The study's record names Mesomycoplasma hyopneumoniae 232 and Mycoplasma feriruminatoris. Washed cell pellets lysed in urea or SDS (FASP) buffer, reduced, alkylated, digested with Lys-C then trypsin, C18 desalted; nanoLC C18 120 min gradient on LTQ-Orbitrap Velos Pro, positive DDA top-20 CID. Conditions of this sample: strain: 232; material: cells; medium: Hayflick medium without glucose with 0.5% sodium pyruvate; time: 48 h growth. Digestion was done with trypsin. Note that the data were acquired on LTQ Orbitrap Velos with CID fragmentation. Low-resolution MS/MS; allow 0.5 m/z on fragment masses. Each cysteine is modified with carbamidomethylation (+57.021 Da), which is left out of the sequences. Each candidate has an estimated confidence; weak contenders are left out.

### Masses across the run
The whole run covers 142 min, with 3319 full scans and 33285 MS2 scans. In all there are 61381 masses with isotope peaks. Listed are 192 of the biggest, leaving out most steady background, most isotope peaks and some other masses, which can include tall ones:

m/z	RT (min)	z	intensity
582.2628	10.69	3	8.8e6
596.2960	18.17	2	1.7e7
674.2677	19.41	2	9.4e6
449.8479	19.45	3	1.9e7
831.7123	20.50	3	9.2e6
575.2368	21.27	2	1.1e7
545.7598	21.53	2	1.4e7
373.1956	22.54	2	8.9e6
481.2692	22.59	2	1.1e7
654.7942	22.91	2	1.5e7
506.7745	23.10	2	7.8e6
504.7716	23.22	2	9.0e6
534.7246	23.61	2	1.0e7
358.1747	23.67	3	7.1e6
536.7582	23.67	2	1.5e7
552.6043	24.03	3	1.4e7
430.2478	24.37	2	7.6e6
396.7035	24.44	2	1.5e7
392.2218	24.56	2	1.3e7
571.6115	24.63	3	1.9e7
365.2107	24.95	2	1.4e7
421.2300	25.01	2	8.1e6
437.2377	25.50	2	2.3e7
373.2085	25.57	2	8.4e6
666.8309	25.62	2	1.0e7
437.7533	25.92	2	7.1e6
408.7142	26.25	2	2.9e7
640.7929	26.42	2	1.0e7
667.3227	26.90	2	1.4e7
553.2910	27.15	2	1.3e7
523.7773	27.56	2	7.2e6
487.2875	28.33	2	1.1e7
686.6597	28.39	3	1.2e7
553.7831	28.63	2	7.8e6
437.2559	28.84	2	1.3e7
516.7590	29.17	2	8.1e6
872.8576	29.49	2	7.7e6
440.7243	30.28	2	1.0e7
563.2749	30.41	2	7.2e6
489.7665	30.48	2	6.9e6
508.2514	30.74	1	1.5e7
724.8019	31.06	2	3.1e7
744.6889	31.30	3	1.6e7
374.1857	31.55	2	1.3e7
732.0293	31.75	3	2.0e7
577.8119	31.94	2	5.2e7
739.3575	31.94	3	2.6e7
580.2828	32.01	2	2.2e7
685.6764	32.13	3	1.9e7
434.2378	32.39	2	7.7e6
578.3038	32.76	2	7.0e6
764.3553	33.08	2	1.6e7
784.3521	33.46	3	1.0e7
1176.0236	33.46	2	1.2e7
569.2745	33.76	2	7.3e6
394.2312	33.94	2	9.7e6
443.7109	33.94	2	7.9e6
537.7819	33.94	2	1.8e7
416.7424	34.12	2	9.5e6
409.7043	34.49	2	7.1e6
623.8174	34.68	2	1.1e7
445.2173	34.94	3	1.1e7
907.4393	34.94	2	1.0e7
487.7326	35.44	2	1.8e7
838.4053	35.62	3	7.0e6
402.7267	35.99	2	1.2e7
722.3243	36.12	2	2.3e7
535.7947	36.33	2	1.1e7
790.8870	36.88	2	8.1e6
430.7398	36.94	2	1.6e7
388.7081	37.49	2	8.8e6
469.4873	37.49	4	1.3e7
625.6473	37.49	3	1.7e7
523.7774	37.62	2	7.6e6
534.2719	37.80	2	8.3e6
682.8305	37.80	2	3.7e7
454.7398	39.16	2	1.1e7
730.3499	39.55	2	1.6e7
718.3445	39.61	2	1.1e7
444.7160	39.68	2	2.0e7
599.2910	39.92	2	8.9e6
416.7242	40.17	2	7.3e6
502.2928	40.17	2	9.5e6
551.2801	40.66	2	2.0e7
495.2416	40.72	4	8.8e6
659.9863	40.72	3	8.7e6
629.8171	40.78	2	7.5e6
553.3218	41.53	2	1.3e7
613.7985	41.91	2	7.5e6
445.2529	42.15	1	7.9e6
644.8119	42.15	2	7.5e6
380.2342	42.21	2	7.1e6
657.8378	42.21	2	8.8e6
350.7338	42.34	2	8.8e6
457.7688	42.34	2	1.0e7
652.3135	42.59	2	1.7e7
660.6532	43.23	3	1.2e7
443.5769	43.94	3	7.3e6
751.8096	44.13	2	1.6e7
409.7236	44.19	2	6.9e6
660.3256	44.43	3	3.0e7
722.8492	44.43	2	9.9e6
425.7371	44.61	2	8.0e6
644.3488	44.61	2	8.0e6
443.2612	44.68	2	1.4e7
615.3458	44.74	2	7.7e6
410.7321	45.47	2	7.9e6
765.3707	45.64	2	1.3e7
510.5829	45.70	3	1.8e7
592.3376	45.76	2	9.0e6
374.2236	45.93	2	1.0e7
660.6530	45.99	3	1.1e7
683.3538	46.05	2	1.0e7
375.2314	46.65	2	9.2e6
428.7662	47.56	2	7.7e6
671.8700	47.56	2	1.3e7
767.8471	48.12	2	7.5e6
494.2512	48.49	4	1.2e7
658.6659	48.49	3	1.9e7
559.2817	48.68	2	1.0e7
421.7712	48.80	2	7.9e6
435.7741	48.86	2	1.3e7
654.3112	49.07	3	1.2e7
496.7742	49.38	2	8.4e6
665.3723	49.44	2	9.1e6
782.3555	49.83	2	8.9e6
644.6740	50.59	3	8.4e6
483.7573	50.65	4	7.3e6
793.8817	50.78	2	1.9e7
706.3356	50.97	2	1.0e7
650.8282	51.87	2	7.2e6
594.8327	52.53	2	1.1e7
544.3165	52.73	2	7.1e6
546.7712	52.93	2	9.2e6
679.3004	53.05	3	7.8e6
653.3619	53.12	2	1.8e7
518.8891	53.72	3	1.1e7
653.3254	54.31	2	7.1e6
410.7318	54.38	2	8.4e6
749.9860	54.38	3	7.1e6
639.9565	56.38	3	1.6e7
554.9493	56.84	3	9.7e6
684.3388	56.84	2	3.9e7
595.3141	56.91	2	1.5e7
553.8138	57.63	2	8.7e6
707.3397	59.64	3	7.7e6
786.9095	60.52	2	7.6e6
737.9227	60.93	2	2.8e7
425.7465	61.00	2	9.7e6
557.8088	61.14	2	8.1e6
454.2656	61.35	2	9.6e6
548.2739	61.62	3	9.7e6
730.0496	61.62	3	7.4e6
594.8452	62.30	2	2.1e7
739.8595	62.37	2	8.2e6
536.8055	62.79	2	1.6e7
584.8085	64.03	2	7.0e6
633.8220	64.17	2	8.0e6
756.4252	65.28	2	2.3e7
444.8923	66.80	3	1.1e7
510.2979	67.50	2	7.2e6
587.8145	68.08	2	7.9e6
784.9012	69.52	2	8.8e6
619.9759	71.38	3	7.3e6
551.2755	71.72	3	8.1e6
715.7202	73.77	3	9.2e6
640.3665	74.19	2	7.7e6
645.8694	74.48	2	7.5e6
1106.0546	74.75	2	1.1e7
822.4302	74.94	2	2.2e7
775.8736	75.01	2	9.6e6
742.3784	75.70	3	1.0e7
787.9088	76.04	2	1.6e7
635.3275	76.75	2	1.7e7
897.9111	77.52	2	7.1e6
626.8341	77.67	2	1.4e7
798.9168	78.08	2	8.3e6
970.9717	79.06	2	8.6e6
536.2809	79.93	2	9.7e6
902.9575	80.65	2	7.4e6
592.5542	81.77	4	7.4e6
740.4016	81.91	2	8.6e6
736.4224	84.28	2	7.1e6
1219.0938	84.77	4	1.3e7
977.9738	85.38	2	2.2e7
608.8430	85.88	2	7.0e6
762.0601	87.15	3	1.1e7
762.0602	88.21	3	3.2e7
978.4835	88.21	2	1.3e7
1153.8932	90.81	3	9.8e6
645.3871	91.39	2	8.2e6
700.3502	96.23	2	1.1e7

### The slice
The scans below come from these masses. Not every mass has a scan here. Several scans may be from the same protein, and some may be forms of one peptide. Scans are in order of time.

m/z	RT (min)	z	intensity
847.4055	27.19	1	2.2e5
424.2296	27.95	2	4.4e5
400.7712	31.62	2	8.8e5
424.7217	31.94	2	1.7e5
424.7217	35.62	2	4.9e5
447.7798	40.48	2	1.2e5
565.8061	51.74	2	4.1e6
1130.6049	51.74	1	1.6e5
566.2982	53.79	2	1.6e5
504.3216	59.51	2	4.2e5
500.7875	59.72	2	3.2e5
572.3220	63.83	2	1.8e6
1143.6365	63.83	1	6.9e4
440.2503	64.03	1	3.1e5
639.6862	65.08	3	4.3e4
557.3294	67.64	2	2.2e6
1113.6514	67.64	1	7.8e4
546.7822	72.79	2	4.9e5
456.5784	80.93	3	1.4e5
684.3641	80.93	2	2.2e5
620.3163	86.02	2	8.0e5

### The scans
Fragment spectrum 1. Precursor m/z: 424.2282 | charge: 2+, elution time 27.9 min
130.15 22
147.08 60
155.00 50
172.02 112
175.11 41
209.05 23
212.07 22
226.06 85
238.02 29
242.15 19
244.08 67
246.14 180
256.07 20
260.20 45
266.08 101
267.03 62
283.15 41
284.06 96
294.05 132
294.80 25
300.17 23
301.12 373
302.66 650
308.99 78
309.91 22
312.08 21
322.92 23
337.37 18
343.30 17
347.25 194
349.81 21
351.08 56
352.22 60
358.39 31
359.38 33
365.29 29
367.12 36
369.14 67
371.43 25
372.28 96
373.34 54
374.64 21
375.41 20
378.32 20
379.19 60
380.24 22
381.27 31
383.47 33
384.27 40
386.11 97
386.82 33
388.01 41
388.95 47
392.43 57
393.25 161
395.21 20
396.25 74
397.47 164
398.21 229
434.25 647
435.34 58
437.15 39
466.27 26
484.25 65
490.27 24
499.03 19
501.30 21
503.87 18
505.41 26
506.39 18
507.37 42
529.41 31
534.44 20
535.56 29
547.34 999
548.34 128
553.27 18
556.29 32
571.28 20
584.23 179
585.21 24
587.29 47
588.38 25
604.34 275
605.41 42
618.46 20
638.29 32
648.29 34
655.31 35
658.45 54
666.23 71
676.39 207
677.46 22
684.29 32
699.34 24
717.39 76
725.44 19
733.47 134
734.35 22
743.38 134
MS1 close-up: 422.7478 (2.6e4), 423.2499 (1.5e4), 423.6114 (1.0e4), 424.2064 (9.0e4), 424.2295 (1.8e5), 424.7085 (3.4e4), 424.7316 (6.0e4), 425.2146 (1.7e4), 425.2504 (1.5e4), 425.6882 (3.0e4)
Labelled peaks: 147.08 is y1+; 260.20 is y2+; 347.25 is y3+; 434.25 is y4+; 547.34 is y5+; 676.39 is y6+; 733.47 is y7+; 172.02 is b2+; 301.12 is b3+; 501.30 is b5+; 155.00 is b2-NH3+; 283.15 is b3-H2O+; 284.06 is b3-NH3+; 396.25 is b4-H2O+; 484.25 is b5-NH3+; 684.29 is b7-NH3+; 435.34 is y4+ isotope; 548.34 is y5+ isotope; 677.46 is y6+ isotope; 734.35 is y7+ isotope
Top candidate: NGEISSIK
Probability correct: 0.99
Source protein: Phosphoglycerate kinase (pgk, Q7WZ28, Mesomycoplasma hyopneumoniae)

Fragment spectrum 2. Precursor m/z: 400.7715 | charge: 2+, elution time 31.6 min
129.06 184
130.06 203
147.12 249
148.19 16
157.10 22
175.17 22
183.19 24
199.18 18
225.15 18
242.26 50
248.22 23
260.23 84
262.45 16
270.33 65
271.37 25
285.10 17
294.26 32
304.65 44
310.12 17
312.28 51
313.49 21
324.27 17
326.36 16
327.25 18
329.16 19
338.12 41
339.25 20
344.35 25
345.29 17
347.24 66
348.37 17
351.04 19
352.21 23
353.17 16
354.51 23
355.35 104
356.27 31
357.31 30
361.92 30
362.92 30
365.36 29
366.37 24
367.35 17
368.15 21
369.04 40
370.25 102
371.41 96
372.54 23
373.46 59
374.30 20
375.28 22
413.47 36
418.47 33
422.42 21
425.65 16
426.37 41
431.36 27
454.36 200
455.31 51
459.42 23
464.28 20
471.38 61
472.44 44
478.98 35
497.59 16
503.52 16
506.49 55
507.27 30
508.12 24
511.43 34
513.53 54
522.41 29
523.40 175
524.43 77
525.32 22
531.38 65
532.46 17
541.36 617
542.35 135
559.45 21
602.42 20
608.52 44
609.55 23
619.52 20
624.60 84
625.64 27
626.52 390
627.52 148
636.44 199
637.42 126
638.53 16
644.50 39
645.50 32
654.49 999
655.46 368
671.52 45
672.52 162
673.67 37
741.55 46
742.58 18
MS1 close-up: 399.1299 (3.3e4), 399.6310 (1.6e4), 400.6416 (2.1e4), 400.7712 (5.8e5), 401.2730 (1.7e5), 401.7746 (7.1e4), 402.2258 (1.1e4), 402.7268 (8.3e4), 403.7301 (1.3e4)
Labelled peaks: 147.12 is y1+; 260.23 is y2+; 347.24 is y3+; 531.38 is y5+; 644.50 is y6+; 454.36 is b4+; 541.36 is b5+; 654.49 is b6+; 130.06 is y1-NH3+; 365.36 is b3-H2O+; 523.40 is b5-H2O+; 636.44 is b6-H2O+; 355.35 is a3+; 129.06 is a1+ or y1-H2O+; 455.31 is b4+ isotope; 532.46 is y5+ isotope; 542.35 is b5+ isotope; 655.46 is b6+ isotope
Top candidate: RIIASLK
Probability correct: 0.99
Source protein: Phosphoglycerate kinase (pgk, Q7WZ28, Mesomycoplasma hyopneumoniae)

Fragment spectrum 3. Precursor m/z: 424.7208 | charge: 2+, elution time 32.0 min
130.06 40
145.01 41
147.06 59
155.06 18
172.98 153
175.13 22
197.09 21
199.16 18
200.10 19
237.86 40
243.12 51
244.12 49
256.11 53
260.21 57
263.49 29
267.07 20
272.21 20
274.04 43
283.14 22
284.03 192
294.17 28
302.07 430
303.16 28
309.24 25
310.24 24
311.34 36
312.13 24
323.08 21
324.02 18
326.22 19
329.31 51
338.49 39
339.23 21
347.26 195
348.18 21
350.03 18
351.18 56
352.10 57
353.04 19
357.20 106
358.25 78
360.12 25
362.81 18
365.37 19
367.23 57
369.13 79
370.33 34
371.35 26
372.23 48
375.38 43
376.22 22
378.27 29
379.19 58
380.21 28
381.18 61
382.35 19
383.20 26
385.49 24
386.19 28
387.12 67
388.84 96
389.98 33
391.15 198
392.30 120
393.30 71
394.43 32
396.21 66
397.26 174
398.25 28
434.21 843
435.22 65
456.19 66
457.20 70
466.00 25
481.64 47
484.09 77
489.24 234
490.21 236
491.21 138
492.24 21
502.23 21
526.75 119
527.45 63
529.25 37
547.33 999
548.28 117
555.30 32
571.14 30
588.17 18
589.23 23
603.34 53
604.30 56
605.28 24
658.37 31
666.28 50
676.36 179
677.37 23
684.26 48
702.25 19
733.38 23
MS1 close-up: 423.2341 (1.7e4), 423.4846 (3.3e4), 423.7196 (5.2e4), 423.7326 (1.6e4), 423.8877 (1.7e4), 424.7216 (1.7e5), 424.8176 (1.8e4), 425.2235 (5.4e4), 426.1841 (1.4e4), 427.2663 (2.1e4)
Relative to scan 1, the neutral mass is about 0.99 Da heavier. Shared peaks include that scan's y1+, y2+, y3+, y4+, y5+, y6+ and y7+.
Labelled peaks: 147.06 is y1+; 260.21 is y2+; 347.26 is y3+; 434.21 is y4+; 547.33 is y5+; 676.36 is y6+; 733.38 is y7+; 172.98 is b2+; 302.07 is b3+; 502.23 is b5+; 589.23 is b6+; 130.06 is y1-NH3+; 243.12 is y2-NH3+; 658.37 is y6-H2O+; 284.03 is b3-H2O+; 684.26 is b7-H2O+; 145.01 is a2+; 274.04 is a3+; 435.22 is y4+ isotope; 548.28 is y5+ isotope; 677.37 is y6+ isotope
Top candidate: N(+0.98)GEISSIK
Probability correct: 0.99
Source protein: Phosphoglycerate kinase (pgk, Q7WZ28, Mesomycoplasma hyopneumoniae)

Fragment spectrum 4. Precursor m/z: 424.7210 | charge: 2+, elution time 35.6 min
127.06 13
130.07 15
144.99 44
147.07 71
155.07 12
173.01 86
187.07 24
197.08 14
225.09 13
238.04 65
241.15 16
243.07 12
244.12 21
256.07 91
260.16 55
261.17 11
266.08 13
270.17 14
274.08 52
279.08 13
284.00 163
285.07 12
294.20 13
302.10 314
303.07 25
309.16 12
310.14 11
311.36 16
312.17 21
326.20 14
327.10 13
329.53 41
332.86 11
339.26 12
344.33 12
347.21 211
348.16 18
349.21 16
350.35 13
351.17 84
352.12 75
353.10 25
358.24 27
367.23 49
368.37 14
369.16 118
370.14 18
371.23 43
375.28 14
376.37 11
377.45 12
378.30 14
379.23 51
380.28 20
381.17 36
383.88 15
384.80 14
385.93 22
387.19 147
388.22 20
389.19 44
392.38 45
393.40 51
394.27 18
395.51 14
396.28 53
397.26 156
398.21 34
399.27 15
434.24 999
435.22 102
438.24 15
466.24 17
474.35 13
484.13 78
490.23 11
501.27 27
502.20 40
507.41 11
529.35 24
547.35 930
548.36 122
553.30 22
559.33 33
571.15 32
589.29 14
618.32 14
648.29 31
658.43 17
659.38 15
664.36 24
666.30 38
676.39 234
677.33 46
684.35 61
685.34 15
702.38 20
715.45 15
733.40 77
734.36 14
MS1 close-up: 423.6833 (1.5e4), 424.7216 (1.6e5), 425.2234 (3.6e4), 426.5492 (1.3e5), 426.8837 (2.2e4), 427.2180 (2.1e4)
Same precursor as scan 3, but 4 min later. The peaks in common include that scan's b5+, y1+, y2+, y3+, y4+, y5+, y6+ and y7+.
Labelled peaks: 147.07 is y1+; 260.16 is y2+; 347.21 is y3+; 434.24 is y4+; 547.35 is y5+; 676.39 is y6+; 733.40 is y7+; 367.23 is y7++; 173.01 is b2+; 302.10 is b3+; 502.20 is b5+; 529.35 is y5-H2O+; 284.00 is b3-H2O+; 397.26 is b4-H2O+; 484.13 is b5-H2O+; 571.15 is b6-H2O+; 684.35 is b7-H2O+; 144.99 is a2+; 274.08 is a3+; 387.19 is a4+; 435.22 is y4+ isotope; 548.36 is y5+ isotope; 677.33 is y6+ isotope; 734.36 is y7+ isotope
Top candidate: N(+0.98)GEISSIK
Probability correct: 0.99
Source protein: Phosphoglycerate kinase (pgk, Q7WZ28, Mesomycoplasma hyopneumoniae)

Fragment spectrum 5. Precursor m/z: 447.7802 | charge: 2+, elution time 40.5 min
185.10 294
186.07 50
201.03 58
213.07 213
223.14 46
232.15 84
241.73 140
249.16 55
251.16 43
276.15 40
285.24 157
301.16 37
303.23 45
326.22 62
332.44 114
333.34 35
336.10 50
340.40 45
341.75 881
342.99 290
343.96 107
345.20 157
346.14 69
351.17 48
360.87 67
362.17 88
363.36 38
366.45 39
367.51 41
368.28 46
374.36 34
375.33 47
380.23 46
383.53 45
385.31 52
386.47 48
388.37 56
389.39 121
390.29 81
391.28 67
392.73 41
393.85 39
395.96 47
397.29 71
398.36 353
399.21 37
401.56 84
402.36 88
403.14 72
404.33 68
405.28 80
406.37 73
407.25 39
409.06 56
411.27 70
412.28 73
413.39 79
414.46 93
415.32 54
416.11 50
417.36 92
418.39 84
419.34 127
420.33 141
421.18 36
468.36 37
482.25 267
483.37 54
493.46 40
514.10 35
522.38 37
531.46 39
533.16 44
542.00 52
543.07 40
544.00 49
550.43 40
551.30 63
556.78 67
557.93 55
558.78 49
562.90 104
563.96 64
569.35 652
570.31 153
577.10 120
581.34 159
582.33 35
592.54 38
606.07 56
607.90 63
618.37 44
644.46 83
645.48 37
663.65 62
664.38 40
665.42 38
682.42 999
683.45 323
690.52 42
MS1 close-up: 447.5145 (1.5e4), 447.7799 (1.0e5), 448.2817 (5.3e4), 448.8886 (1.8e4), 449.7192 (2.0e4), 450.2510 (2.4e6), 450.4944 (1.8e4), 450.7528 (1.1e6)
Labelled peaks: 232.15 is y2+; 345.20 is y3+; 482.25 is y4+; 241.73 is y4++; 569.35 is y5+; 285.24 is y5++; 682.42 is y6+; 341.75 is y6++; 398.36 is y7++; 213.07 is b2+; 326.22 is b3+; 551.30 is y5-H2O+; 664.38 is y6-H2O+; 185.10 is a2+; 483.37 is y4+ isotope; 570.31 is y5+ isotope; 683.45 is y6+ isotope
Top candidate: VILSHLGR
Probability correct: 0.99
Source protein: Phosphoglycerate kinase (pgk, Q7WZ28, Mesomycoplasma hyopneumoniae)

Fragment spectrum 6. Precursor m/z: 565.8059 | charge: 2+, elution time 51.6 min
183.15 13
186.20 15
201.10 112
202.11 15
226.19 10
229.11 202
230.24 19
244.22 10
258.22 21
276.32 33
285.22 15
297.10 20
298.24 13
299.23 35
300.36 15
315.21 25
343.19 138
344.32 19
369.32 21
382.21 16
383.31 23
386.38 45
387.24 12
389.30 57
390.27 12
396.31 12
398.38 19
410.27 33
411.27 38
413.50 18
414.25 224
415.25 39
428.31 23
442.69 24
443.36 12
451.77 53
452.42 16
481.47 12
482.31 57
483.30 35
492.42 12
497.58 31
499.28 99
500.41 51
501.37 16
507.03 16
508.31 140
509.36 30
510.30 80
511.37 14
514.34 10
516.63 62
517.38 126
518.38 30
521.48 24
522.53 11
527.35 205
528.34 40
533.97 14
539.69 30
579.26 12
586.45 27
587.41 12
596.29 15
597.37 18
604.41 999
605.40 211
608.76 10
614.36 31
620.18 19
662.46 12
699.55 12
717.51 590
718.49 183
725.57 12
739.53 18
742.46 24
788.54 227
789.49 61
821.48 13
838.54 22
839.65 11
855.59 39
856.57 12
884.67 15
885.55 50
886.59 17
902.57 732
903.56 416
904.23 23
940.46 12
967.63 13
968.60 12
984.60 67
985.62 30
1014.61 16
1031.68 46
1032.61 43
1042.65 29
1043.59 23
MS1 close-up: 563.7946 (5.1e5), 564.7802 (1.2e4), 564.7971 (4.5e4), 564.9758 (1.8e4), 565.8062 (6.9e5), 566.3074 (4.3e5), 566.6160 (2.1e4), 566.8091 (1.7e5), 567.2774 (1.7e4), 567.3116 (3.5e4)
Labelled peaks: 276.32 is y2+; 389.30 is y3+; 517.38 is y4+; 604.41 is y5+; 717.51 is y6+; 788.54 is y7+; 902.57 is y8+; 1031.68 is y9+; 229.11 is b2+; 343.19 is b3+; 414.25 is b4+; 527.35 is b5+; 614.36 is b6+; 742.46 is b7+; 855.59 is b8+; 984.60 is b9+; 258.22 is y2-H2O+; 885.55 is y8-NH3+; 510.30 is b5-NH3+; 838.54 is b8-NH3+; 201.10 is a2+; 315.21 is a3+; 499.28 is y4-H2O+ or a5+; 390.27 is y3+ isotope; 415.25 is b4+ isotope; 511.37 is b5-NH3+ isotope; 518.38 is y4+ isotope; 528.34 is b5+ isotope; 605.40 is y5+ isotope; 718.49 is y6+ isotope; 789.49 is y7+ isotope; 839.65 is b8-NH3+ isotope; 856.57 is b8+ isotope; 886.59 is y8-NH3+ isotope; 903.56 is y8+ isotope; 985.62 is b9+ isotope
Top candidate: VENAISQLEK
Probability correct: 0.99
Source protein: Phosphoglycerate kinase (pgk, Q7WZ28, Mesomycoplasma hyopneumoniae)

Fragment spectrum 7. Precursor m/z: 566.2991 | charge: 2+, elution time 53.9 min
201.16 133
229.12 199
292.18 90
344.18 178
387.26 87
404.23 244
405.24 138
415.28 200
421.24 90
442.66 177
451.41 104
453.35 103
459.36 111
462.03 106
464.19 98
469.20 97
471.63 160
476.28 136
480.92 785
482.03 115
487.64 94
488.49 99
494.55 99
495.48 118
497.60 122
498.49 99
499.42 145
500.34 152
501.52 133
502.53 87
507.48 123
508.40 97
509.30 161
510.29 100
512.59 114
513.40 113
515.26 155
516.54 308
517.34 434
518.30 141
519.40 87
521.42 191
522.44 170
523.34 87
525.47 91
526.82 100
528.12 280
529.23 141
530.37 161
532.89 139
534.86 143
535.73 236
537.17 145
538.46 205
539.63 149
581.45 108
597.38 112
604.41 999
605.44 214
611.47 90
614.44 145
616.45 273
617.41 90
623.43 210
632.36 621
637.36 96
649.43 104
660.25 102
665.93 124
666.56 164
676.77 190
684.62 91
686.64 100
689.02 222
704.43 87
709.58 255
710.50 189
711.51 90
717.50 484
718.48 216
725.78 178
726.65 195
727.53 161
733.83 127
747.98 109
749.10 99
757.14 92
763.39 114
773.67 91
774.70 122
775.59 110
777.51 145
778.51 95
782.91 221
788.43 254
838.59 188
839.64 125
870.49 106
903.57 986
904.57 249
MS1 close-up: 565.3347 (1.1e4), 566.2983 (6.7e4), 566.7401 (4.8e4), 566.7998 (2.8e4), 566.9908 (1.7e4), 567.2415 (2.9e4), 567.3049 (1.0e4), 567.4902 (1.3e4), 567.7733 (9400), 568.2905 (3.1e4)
Against scan 6, the neutral mass is about 0.99 Da heavier. Recurring here: scan 6's b2+, y4+, y5+, y6+ and y7+.
Labelled peaks: 517.34 is y4+; 604.41 is y5+; 717.50 is y6+; 788.43 is y7+; 903.57 is y8+; 229.12 is b2+; 344.18 is b3+; 415.28 is b4+; 597.38 is b6-H2O+; 201.16 is a2+; 387.26 is a4+; 500.34 is y4-NH3+ or a5+; 518.30 is y4+ isotope; 605.44 is y5+ isotope; 718.48 is y6+ isotope; 904.57 is y8+ isotope
Top candidate: VEN(+0.98)AISQLEK
Probability correct: 0.98
Source protein: Phosphoglycerate kinase (pgk, Q7WZ28, Mesomycoplasma hyopneumoniae)

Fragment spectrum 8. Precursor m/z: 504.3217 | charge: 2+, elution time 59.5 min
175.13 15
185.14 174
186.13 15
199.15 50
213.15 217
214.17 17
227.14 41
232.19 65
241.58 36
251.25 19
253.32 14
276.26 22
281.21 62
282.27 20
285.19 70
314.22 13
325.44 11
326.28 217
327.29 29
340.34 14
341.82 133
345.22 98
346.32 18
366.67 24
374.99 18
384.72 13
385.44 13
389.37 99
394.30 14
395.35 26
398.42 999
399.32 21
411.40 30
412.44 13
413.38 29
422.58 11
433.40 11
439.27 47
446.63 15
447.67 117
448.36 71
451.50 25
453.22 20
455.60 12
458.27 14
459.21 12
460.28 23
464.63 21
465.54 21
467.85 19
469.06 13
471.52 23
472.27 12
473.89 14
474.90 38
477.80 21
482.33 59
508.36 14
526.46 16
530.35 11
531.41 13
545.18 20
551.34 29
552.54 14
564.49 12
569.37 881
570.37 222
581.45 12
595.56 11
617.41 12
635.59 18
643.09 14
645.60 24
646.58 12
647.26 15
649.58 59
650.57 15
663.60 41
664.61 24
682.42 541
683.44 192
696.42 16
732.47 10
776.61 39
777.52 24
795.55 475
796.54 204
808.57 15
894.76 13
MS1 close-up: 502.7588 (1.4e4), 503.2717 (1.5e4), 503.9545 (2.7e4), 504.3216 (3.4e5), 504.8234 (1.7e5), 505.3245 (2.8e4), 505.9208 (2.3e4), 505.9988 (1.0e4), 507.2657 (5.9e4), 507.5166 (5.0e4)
Relative to scan 5, the neutral mass is about 113.08 Da heavier. The peaks in common include that scan's y2+, y3+, y4+, y5+, y5++, y6+, y6++ and y7++. Shifted by that mass: that scan's b2+ to 326.28 (b3+ here), b3+ to 439.27 (b4+ here).
Labelled peaks: 232.19 is y2+; 345.22 is y3+; 482.33 is y4+; 569.37 is y5+; 285.19 is y5++; 682.42 is y6+; 341.82 is y6++; 795.55 is y7+; 398.42 is y7++; 447.67 is y8++; 213.15 is b2+; 326.28 is b3+; 439.27 is b4+; 663.60 is b6+; 776.61 is b7+; 551.34 is y5-H2O+; 645.60 is b6-H2O+; 185.14 is a2+; 411.40 is a4+; 552.54 is y5-H2O+ isotope; 570.37 is y5+ isotope; 646.58 is b6-H2O+ isotope; 683.44 is y6+ isotope; 796.54 is y7+ isotope
Top candidate: LVILSHLGR
Probability correct: 0.99
Source protein: Phosphoglycerate kinase (pgk, Q7WZ28, Mesomycoplasma hyopneumoniae)

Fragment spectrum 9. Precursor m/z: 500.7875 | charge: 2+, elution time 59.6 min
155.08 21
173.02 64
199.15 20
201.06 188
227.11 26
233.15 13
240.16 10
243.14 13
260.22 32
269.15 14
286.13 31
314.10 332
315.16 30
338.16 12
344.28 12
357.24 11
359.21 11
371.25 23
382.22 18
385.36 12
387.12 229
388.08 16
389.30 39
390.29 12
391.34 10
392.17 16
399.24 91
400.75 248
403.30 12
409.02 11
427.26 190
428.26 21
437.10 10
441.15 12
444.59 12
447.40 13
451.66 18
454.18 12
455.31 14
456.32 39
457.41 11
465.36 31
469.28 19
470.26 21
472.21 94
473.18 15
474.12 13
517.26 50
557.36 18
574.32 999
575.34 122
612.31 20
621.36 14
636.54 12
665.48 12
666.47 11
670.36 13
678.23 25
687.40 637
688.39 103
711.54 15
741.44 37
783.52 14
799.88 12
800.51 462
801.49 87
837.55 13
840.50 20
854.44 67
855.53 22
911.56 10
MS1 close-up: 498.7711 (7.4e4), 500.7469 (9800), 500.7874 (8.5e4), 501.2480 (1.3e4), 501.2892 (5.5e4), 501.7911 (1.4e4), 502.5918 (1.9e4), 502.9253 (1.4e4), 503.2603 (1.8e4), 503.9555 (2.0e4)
Labelled peaks: 260.22 is y2+; 389.30 is y3+; 517.26 is y4+; 574.32 is y5+; 687.40 is y6+; 800.51 is y7+; 400.75 is y7++; 465.36 is y8++; 201.06 is b2+; 314.10 is b3+; 427.26 is b4+; 741.44 is b7+; 854.44 is b8+; 371.25 is y3-H2O+; 173.02 is a2+; 286.13 is a3+; 399.24 is a4+; 390.29 is y3+ isotope; 428.26 is b4+ isotope; 575.34 is y5+ isotope; 688.39 is y6+ isotope; 801.49 is y7+ isotope; 855.53 is b8+ isotope
Top candidate: AEILGQEIK
Probability correct: 0.99
Source protein: Phosphoglycerate kinase (pgk, Q7WZ28, Mesomycoplasma hyopneumoniae)

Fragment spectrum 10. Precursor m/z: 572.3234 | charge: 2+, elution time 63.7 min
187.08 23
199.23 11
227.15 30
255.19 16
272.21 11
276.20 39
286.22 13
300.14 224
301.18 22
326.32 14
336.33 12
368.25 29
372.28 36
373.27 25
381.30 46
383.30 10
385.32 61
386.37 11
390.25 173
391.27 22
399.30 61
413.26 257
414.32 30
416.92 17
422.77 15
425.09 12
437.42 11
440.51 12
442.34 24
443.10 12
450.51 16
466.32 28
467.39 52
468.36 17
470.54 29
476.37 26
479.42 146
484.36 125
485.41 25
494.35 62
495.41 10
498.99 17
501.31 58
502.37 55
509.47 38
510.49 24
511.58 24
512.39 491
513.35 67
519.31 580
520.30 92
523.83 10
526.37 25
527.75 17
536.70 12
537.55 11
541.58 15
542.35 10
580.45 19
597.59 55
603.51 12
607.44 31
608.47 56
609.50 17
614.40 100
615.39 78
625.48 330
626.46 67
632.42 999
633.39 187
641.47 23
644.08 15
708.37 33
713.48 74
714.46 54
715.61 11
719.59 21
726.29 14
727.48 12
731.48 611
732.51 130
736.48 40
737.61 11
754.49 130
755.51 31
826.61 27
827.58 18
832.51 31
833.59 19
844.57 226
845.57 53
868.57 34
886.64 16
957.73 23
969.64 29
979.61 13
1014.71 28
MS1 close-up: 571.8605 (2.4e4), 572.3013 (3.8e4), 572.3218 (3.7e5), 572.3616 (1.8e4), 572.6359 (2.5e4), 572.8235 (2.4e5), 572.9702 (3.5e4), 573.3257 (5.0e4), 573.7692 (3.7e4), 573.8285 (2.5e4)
Labelled peaks: 276.20 is y2+; 390.25 is y3+; 519.31 is y4+; 632.42 is y5+; 731.48 is y6+; 844.57 is y7+; 957.73 is y8+; 479.42 is y8++; 187.08 is b2+; 300.14 is b3+; 413.26 is b4+; 512.39 is b5+; 625.48 is b6+; 754.49 is b7+; 868.57 is b8+; 969.64 is b9+; 372.28 is y3-H2O+; 501.31 is y4-H2O+; 614.40 is y5-H2O+; 713.48 is y6-H2O+; 826.61 is y7-H2O+; 494.35 is b5-H2O+; 607.44 is b6-H2O+; 736.48 is b7-H2O+; 385.32 is a4+; 484.36 is a5+; 391.27 is y3+ isotope; 414.32 is b4+ isotope; 495.41 is b5-H2O+ isotope; 513.35 is b5+ isotope; 520.30 is y4+ isotope; 626.46 is b6+ isotope; 633.39 is y5+ isotope; 732.51 is y6+ isotope; 737.61 is b7-H2O+ isotope; 755.51 is b7+ isotope; 827.58 is y7-H2O+ isotope; 845.57 is y7+ isotope
Top candidate: GEILVLENTR
Probability correct: 0.99
Source protein: Phosphoglycerate kinase (pgk, Q7WZ28, Mesomycoplasma hyopneumoniae)

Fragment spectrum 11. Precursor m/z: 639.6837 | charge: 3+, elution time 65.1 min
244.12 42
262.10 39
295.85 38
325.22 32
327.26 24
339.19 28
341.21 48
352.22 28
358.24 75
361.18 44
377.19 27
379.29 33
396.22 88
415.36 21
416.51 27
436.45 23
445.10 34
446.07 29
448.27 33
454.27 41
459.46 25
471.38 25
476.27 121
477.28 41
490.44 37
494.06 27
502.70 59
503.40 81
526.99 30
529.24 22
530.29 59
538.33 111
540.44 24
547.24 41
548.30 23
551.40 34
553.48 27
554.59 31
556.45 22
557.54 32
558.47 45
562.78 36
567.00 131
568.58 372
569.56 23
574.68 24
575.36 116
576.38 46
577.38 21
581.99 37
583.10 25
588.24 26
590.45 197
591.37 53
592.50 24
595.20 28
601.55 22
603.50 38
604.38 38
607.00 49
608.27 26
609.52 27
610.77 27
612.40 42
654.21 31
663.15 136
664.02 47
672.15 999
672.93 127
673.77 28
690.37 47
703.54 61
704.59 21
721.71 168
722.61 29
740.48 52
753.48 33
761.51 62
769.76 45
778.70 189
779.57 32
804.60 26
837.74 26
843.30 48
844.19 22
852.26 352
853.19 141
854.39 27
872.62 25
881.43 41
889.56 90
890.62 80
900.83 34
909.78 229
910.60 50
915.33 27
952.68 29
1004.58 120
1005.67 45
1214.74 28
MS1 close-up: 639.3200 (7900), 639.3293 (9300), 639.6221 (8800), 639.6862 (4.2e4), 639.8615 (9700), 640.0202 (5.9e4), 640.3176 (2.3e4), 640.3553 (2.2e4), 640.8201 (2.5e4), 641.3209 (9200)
Labelled peaks: 503.40 is y4+; 590.45 is y5+; 703.54 is y6+; 889.56 is y8+; 1004.58 is y9+; 567.00 is y10++; 672.15 is y12++; 721.71 is y13++; 778.70 is y14++; 852.26 is y15++; 568.58 is y15+++; 909.78 is y16++; 476.27 is b4+; 575.36 is b5+; 1214.74 is b11+; 663.15 is y12-H2O++; 477.28 is b4+ isotope; 576.38 is b5+ isotope; 591.37 is y5+ isotope; 704.59 is y6+ isotope; 1005.67 is y9+ isotope
Top candidate: VDFNVPIKN(+0.98)GEISSIKR
Probability correct: 0.98
Source protein: Phosphoglycerate kinase (pgk, Q7WZ28, Mesomycoplasma hyopneumoniae)

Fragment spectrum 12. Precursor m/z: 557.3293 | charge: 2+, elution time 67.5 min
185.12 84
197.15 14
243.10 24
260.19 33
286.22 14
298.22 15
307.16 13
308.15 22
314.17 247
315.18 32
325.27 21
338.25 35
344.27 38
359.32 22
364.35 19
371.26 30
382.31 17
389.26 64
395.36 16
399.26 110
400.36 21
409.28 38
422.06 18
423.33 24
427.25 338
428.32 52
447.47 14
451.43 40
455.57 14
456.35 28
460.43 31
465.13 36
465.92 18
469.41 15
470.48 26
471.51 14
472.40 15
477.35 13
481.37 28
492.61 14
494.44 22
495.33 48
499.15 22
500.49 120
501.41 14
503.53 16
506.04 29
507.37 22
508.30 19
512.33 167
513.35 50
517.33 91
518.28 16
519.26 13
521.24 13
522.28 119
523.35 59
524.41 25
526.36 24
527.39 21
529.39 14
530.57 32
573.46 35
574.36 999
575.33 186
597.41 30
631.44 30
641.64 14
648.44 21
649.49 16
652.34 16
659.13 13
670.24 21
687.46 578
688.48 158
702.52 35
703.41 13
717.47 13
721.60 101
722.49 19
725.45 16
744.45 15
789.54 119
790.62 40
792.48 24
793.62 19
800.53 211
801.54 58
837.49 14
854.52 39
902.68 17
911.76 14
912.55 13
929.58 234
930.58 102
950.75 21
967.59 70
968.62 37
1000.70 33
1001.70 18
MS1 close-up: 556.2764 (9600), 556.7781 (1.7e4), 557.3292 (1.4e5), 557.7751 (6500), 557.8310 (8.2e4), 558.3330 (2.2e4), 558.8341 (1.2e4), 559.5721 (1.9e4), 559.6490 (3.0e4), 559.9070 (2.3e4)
Relative to scan 9, this peptide measures about 113.08 Da heavier. The peaks in common include scan 9's y2+, y3+, y4+, y5+, y6+ and y7+. Moved by the same mass: scan 9's b2+ to 314.17 (b3+ here), b3+ to 427.25 (b4+ here), b7+ to 854.52 (b8+ here), b8+ to 967.59 (b9+ here).
Labelled peaks: 260.19 is y2+; 389.26 is y3+; 517.33 is y4+; 574.36 is y5+; 687.46 is y6+; 344.27 is y6++; 800.53 is y7+; 929.58 is y8+; 1000.70 is y9+; 185.12 is b2+; 314.17 is b3+; 427.25 is b4+; 597.41 is b6+; 854.52 is b8+; 967.59 is b9+; 371.26 is y3-H2O+; 409.28 is b4-H2O+; 522.28 is b5-H2O+; 399.26 is a4+; 512.33 is a5+; 428.32 is b4+ isotope; 518.28 is y4+ isotope; 575.33 is y5+ isotope; 688.48 is y6+ isotope; 801.54 is y7+ isotope; 930.58 is y8+ isotope; 968.62 is b9+ isotope; 1001.70 is y9+ isotope
Top candidate: LAEILGQEIK
Probability correct: 0.99
Source protein: Phosphoglycerate kinase (pgk, Q7WZ28, Mesomycoplasma hyopneumoniae)

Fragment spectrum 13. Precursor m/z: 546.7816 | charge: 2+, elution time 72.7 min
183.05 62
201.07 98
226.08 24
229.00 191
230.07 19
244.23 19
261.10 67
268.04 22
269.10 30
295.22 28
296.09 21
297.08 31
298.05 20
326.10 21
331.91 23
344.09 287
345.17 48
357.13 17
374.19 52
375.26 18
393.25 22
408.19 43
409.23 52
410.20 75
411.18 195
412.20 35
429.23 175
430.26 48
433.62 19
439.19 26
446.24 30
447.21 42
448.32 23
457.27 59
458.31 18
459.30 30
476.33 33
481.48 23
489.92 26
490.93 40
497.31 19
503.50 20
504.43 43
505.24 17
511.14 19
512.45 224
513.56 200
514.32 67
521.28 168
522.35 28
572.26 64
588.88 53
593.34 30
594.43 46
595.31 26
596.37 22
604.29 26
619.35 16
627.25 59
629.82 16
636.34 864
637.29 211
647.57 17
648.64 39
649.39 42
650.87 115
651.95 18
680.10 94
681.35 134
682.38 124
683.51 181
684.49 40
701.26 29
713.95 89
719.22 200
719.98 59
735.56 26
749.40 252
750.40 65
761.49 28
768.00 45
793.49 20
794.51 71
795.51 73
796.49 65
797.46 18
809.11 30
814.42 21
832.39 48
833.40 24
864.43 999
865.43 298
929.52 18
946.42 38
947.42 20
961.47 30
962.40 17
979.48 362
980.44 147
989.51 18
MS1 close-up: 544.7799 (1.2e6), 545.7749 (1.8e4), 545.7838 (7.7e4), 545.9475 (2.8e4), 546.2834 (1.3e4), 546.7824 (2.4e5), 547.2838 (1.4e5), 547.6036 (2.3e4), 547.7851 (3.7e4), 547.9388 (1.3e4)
Labelled peaks: 261.10 is y2+; 374.19 is y3+; 521.28 is y4+; 636.34 is y5+; 749.40 is y6+; 864.43 is y7+; 979.48 is y8+; 229.00 is b2+; 344.09 is b3+; 457.27 is b4+; 572.26 is b5+; 719.22 is b6+; 832.39 is b7+; 946.42 is b8+; 961.47 is y8-H2O+; 326.10 is b3-H2O+; 439.19 is b4-H2O+; 701.26 is b6-H2O+; 814.42 is b7-H2O+; 201.07 is a2+; 429.23 is a4+; 375.26 is y3+ isotope; 458.31 is b4+ isotope; 522.35 is y4+ isotope; 637.29 is y5+ isotope; 750.40 is y6+ isotope; 833.40 is b7+ isotope; 865.43 is y7+ isotope; 947.42 is b8+ isotope; 980.44 is y8+ isotope
Top candidate: IDDIDFLNK
Probability correct: 0.99
Source protein: Phosphoglycerate kinase (pgk, Q7WZ28, Mesomycoplasma hyopneumoniae)

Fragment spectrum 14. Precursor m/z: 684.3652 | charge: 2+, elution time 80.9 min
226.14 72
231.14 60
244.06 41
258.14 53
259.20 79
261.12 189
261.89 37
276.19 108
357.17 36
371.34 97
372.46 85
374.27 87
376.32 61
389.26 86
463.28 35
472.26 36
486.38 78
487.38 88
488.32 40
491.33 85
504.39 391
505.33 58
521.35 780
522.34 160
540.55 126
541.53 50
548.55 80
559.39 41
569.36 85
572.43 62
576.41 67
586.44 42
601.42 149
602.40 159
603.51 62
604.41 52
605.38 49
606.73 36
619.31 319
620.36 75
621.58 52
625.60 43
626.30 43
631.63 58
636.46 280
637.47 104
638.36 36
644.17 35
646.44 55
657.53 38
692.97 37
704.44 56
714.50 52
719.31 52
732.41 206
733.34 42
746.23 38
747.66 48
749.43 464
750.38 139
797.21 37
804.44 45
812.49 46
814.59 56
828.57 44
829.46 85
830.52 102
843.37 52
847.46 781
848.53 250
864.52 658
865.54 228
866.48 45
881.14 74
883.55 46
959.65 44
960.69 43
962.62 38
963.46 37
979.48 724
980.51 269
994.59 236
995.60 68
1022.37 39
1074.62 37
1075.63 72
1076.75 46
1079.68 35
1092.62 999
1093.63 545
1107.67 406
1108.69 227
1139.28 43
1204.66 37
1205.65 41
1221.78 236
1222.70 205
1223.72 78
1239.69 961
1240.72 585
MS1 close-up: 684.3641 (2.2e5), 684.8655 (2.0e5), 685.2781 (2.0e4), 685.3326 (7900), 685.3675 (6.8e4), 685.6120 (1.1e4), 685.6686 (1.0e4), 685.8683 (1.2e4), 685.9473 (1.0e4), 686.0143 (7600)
Relative to scan 13, the neutral mass is about 275.17 Da heavier. Shared peaks include that scan's y2+, y3+, y4+, y5+, y6+, y7+ and y8+. Shifted by that mass: scan 13's b2+ to 504.39 (b4+ here), b3+ to 619.31 (b5+ here), b4+ to 732.41 (b6+ here), b5+ to 847.46 (b7+ here), b6+ to 994.59 (b8+ here).
Labelled peaks: 261.12 is y2+; 374.27 is y3+; 521.35 is y4+; 636.46 is y5+; 749.43 is y6+; 864.52 is y7+; 979.48 is y8+; 1092.62 is y9+; 1239.69 is y10+; 276.19 is b2+; 389.26 is b3+; 504.39 is b4+; 619.31 is b5+; 732.41 is b6+; 847.46 is b7+; 994.59 is b8+; 1107.67 is b9+; 1221.78 is b10+; 1074.62 is y9-H2O+; 1075.63 is y9-NH3+; 258.14 is b2-H2O+; 259.20 is b2-NH3+; 371.34 is b3-H2O+; 486.38 is b4-H2O+; 487.38 is b4-NH3+; 601.42 is b5-H2O+; 714.50 is b6-H2O+; 829.46 is b7-H2O+; 830.52 is b7-NH3+; 1204.66 is b10-NH3+; 704.44 is a6+; 1079.68 is a9+; 602.40 is b5-NH3+ or b10-H2O++; 505.33 is b4+ isotope; 522.34 is y4+ isotope; 637.47 is y5+ isotope; 733.34 is b6+ isotope; 750.38 is y6+ isotope; 848.53 is b7+ isotope; 865.54 is y7+ isotope; 980.51 is y8+ isotope; 995.60 is b8+ isotope; 1076.75 is y9-NH3+ isotope; 1093.63 is y9+ isotope; 1108.69 is b9+ isotope; 1240.72 is y10+ isotope
Top candidate: KFIDDIDFLNK
Probability correct: 0.99
Source protein: Phosphoglycerate kinase (pgk, Q7WZ28, Mesomycoplasma hyopneumoniae)

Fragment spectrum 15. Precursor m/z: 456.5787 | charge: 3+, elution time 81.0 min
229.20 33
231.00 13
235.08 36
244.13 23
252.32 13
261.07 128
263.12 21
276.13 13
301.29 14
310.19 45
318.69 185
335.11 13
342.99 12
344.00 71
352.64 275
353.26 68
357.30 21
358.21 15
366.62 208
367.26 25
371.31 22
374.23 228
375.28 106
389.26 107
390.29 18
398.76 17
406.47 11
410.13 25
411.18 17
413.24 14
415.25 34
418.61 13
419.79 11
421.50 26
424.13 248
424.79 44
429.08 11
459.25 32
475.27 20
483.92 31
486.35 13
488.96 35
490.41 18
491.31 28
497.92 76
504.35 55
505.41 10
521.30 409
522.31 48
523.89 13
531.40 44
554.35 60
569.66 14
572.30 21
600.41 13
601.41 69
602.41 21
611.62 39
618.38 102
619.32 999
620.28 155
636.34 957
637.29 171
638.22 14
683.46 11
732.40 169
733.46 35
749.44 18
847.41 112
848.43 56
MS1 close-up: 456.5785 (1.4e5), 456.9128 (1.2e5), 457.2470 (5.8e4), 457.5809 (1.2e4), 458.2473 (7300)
Same neutral mass as scan 14, at another charge and at about the same time. Recurring here: scan 14's b3+, b5+, b6+, b7+, y2+, y3+, y4+ and y5+.
Labelled peaks: 261.07 is y2+; 374.23 is y3+; 521.30 is y4+; 636.34 is y5+; 318.69 is y5++; 389.26 is b3+; 619.32 is b5+; 732.40 is b6+; 847.41 is b7+; 497.92 is b8++; 554.35 is b9++; 244.13 is y2-NH3+; 371.31 is b3-H2O+; 390.29 is b3+ isotope; 522.31 is y4+ isotope; 637.29 is y5+ isotope; 733.46 is b6+ isotope; 848.43 is b7+ isotope
Top candidate: KFIDDIDFLNK
Probability correct: 0.99
Source protein: Phosphoglycerate kinase (pgk, Q7WZ28, Mesomycoplasma hyopneumoniae)

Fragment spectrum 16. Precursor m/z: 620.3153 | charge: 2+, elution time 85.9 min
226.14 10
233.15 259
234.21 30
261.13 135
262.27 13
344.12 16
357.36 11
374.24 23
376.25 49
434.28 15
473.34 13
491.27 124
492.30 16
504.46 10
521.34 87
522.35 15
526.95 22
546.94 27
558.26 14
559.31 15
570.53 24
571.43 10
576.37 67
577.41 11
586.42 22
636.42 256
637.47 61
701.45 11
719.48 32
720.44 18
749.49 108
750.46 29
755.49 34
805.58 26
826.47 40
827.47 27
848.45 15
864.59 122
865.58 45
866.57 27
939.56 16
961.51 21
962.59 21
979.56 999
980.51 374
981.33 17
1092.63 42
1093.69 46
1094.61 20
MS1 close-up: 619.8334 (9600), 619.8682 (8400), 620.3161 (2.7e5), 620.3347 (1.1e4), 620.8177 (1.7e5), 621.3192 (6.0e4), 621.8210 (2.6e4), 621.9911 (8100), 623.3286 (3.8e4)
Compared with scan 15, the neutral mass is about 128.10 Da lighter. Recurring here: scan 15's y2+, y3+, y4+ and y5+. Moved by the same mass: scan 15's b5+ to 491.27 (b4+ here), b7+ to 719.48 (b6+ here).
Labelled peaks: 261.13 is y2+; 374.24 is y3+; 521.34 is y4+; 636.42 is y5+; 749.49 is y6+; 864.59 is y7+; 979.56 is y8+; 1092.63 is y9+; 546.94 is y9++; 376.25 is b3+; 491.27 is b4+; 719.48 is b6+; 1093.69 is b9+; 586.42 is b5-H2O+; 848.45 is b7-H2O+; 233.15 is a2+; 576.37 is a5+; 492.30 is b4+ isotope; 522.35 is y4+ isotope; 637.47 is y5+ isotope; 720.44 is b6+ isotope; 750.46 is y6+ isotope; 865.58 is y7+ isotope; 980.51 is y8+ isotope; 1094.61 is b9+ isotope
Top candidate: FIDDIDFLNK
Probability correct: 0.99
Source protein: Phosphoglycerate kinase (pgk, Q7WZ28, Mesomycoplasma hyopneumoniae)

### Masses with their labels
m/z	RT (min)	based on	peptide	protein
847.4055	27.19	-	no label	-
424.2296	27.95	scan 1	NGEISSIK	pgk
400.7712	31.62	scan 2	RIIASLK	pgk
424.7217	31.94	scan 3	N(+0.98)GEISSIK	pgk
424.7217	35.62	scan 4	N(+0.98)GEISSIK	pgk
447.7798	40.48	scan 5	VILSHLGR	pgk
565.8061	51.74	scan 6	VENAISQLEK	pgk
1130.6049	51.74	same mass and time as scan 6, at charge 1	VENAISQLEK	pgk
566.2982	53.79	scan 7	VEN(+0.98)AISQLEK	pgk
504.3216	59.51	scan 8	LVILSHLGR	pgk
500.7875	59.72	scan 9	AEILGQEIK	pgk
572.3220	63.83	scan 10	GEILVLENTR	pgk
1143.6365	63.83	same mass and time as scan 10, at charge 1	GEILVLENTR	pgk
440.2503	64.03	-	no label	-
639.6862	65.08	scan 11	VDFNVPIKN(+0.98)GEISSIKR	pgk
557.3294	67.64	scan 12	LAEILGQEIK	pgk
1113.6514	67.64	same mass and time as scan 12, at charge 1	LAEILGQEIK	pgk
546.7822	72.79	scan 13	IDDIDFLNK	pgk
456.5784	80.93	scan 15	KFIDDIDFLNK	pgk
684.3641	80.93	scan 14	KFIDDIDFLNK	pgk
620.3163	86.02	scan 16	FIDDIDFLNK	pgk

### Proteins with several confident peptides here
- Scans 1, 2, 3, 4, 5, 6, 7, 8, 9, 10, 11, 12, 13, 14, 15 and 16: 12 peptides of Phosphoglycerate kinase (pgk, Q7WZ28, Mesomycoplasma hyopneumoniae). These scans cover residues 9-19, 25-47, 59-67, 86-95 and 105-124 of its 404 residues.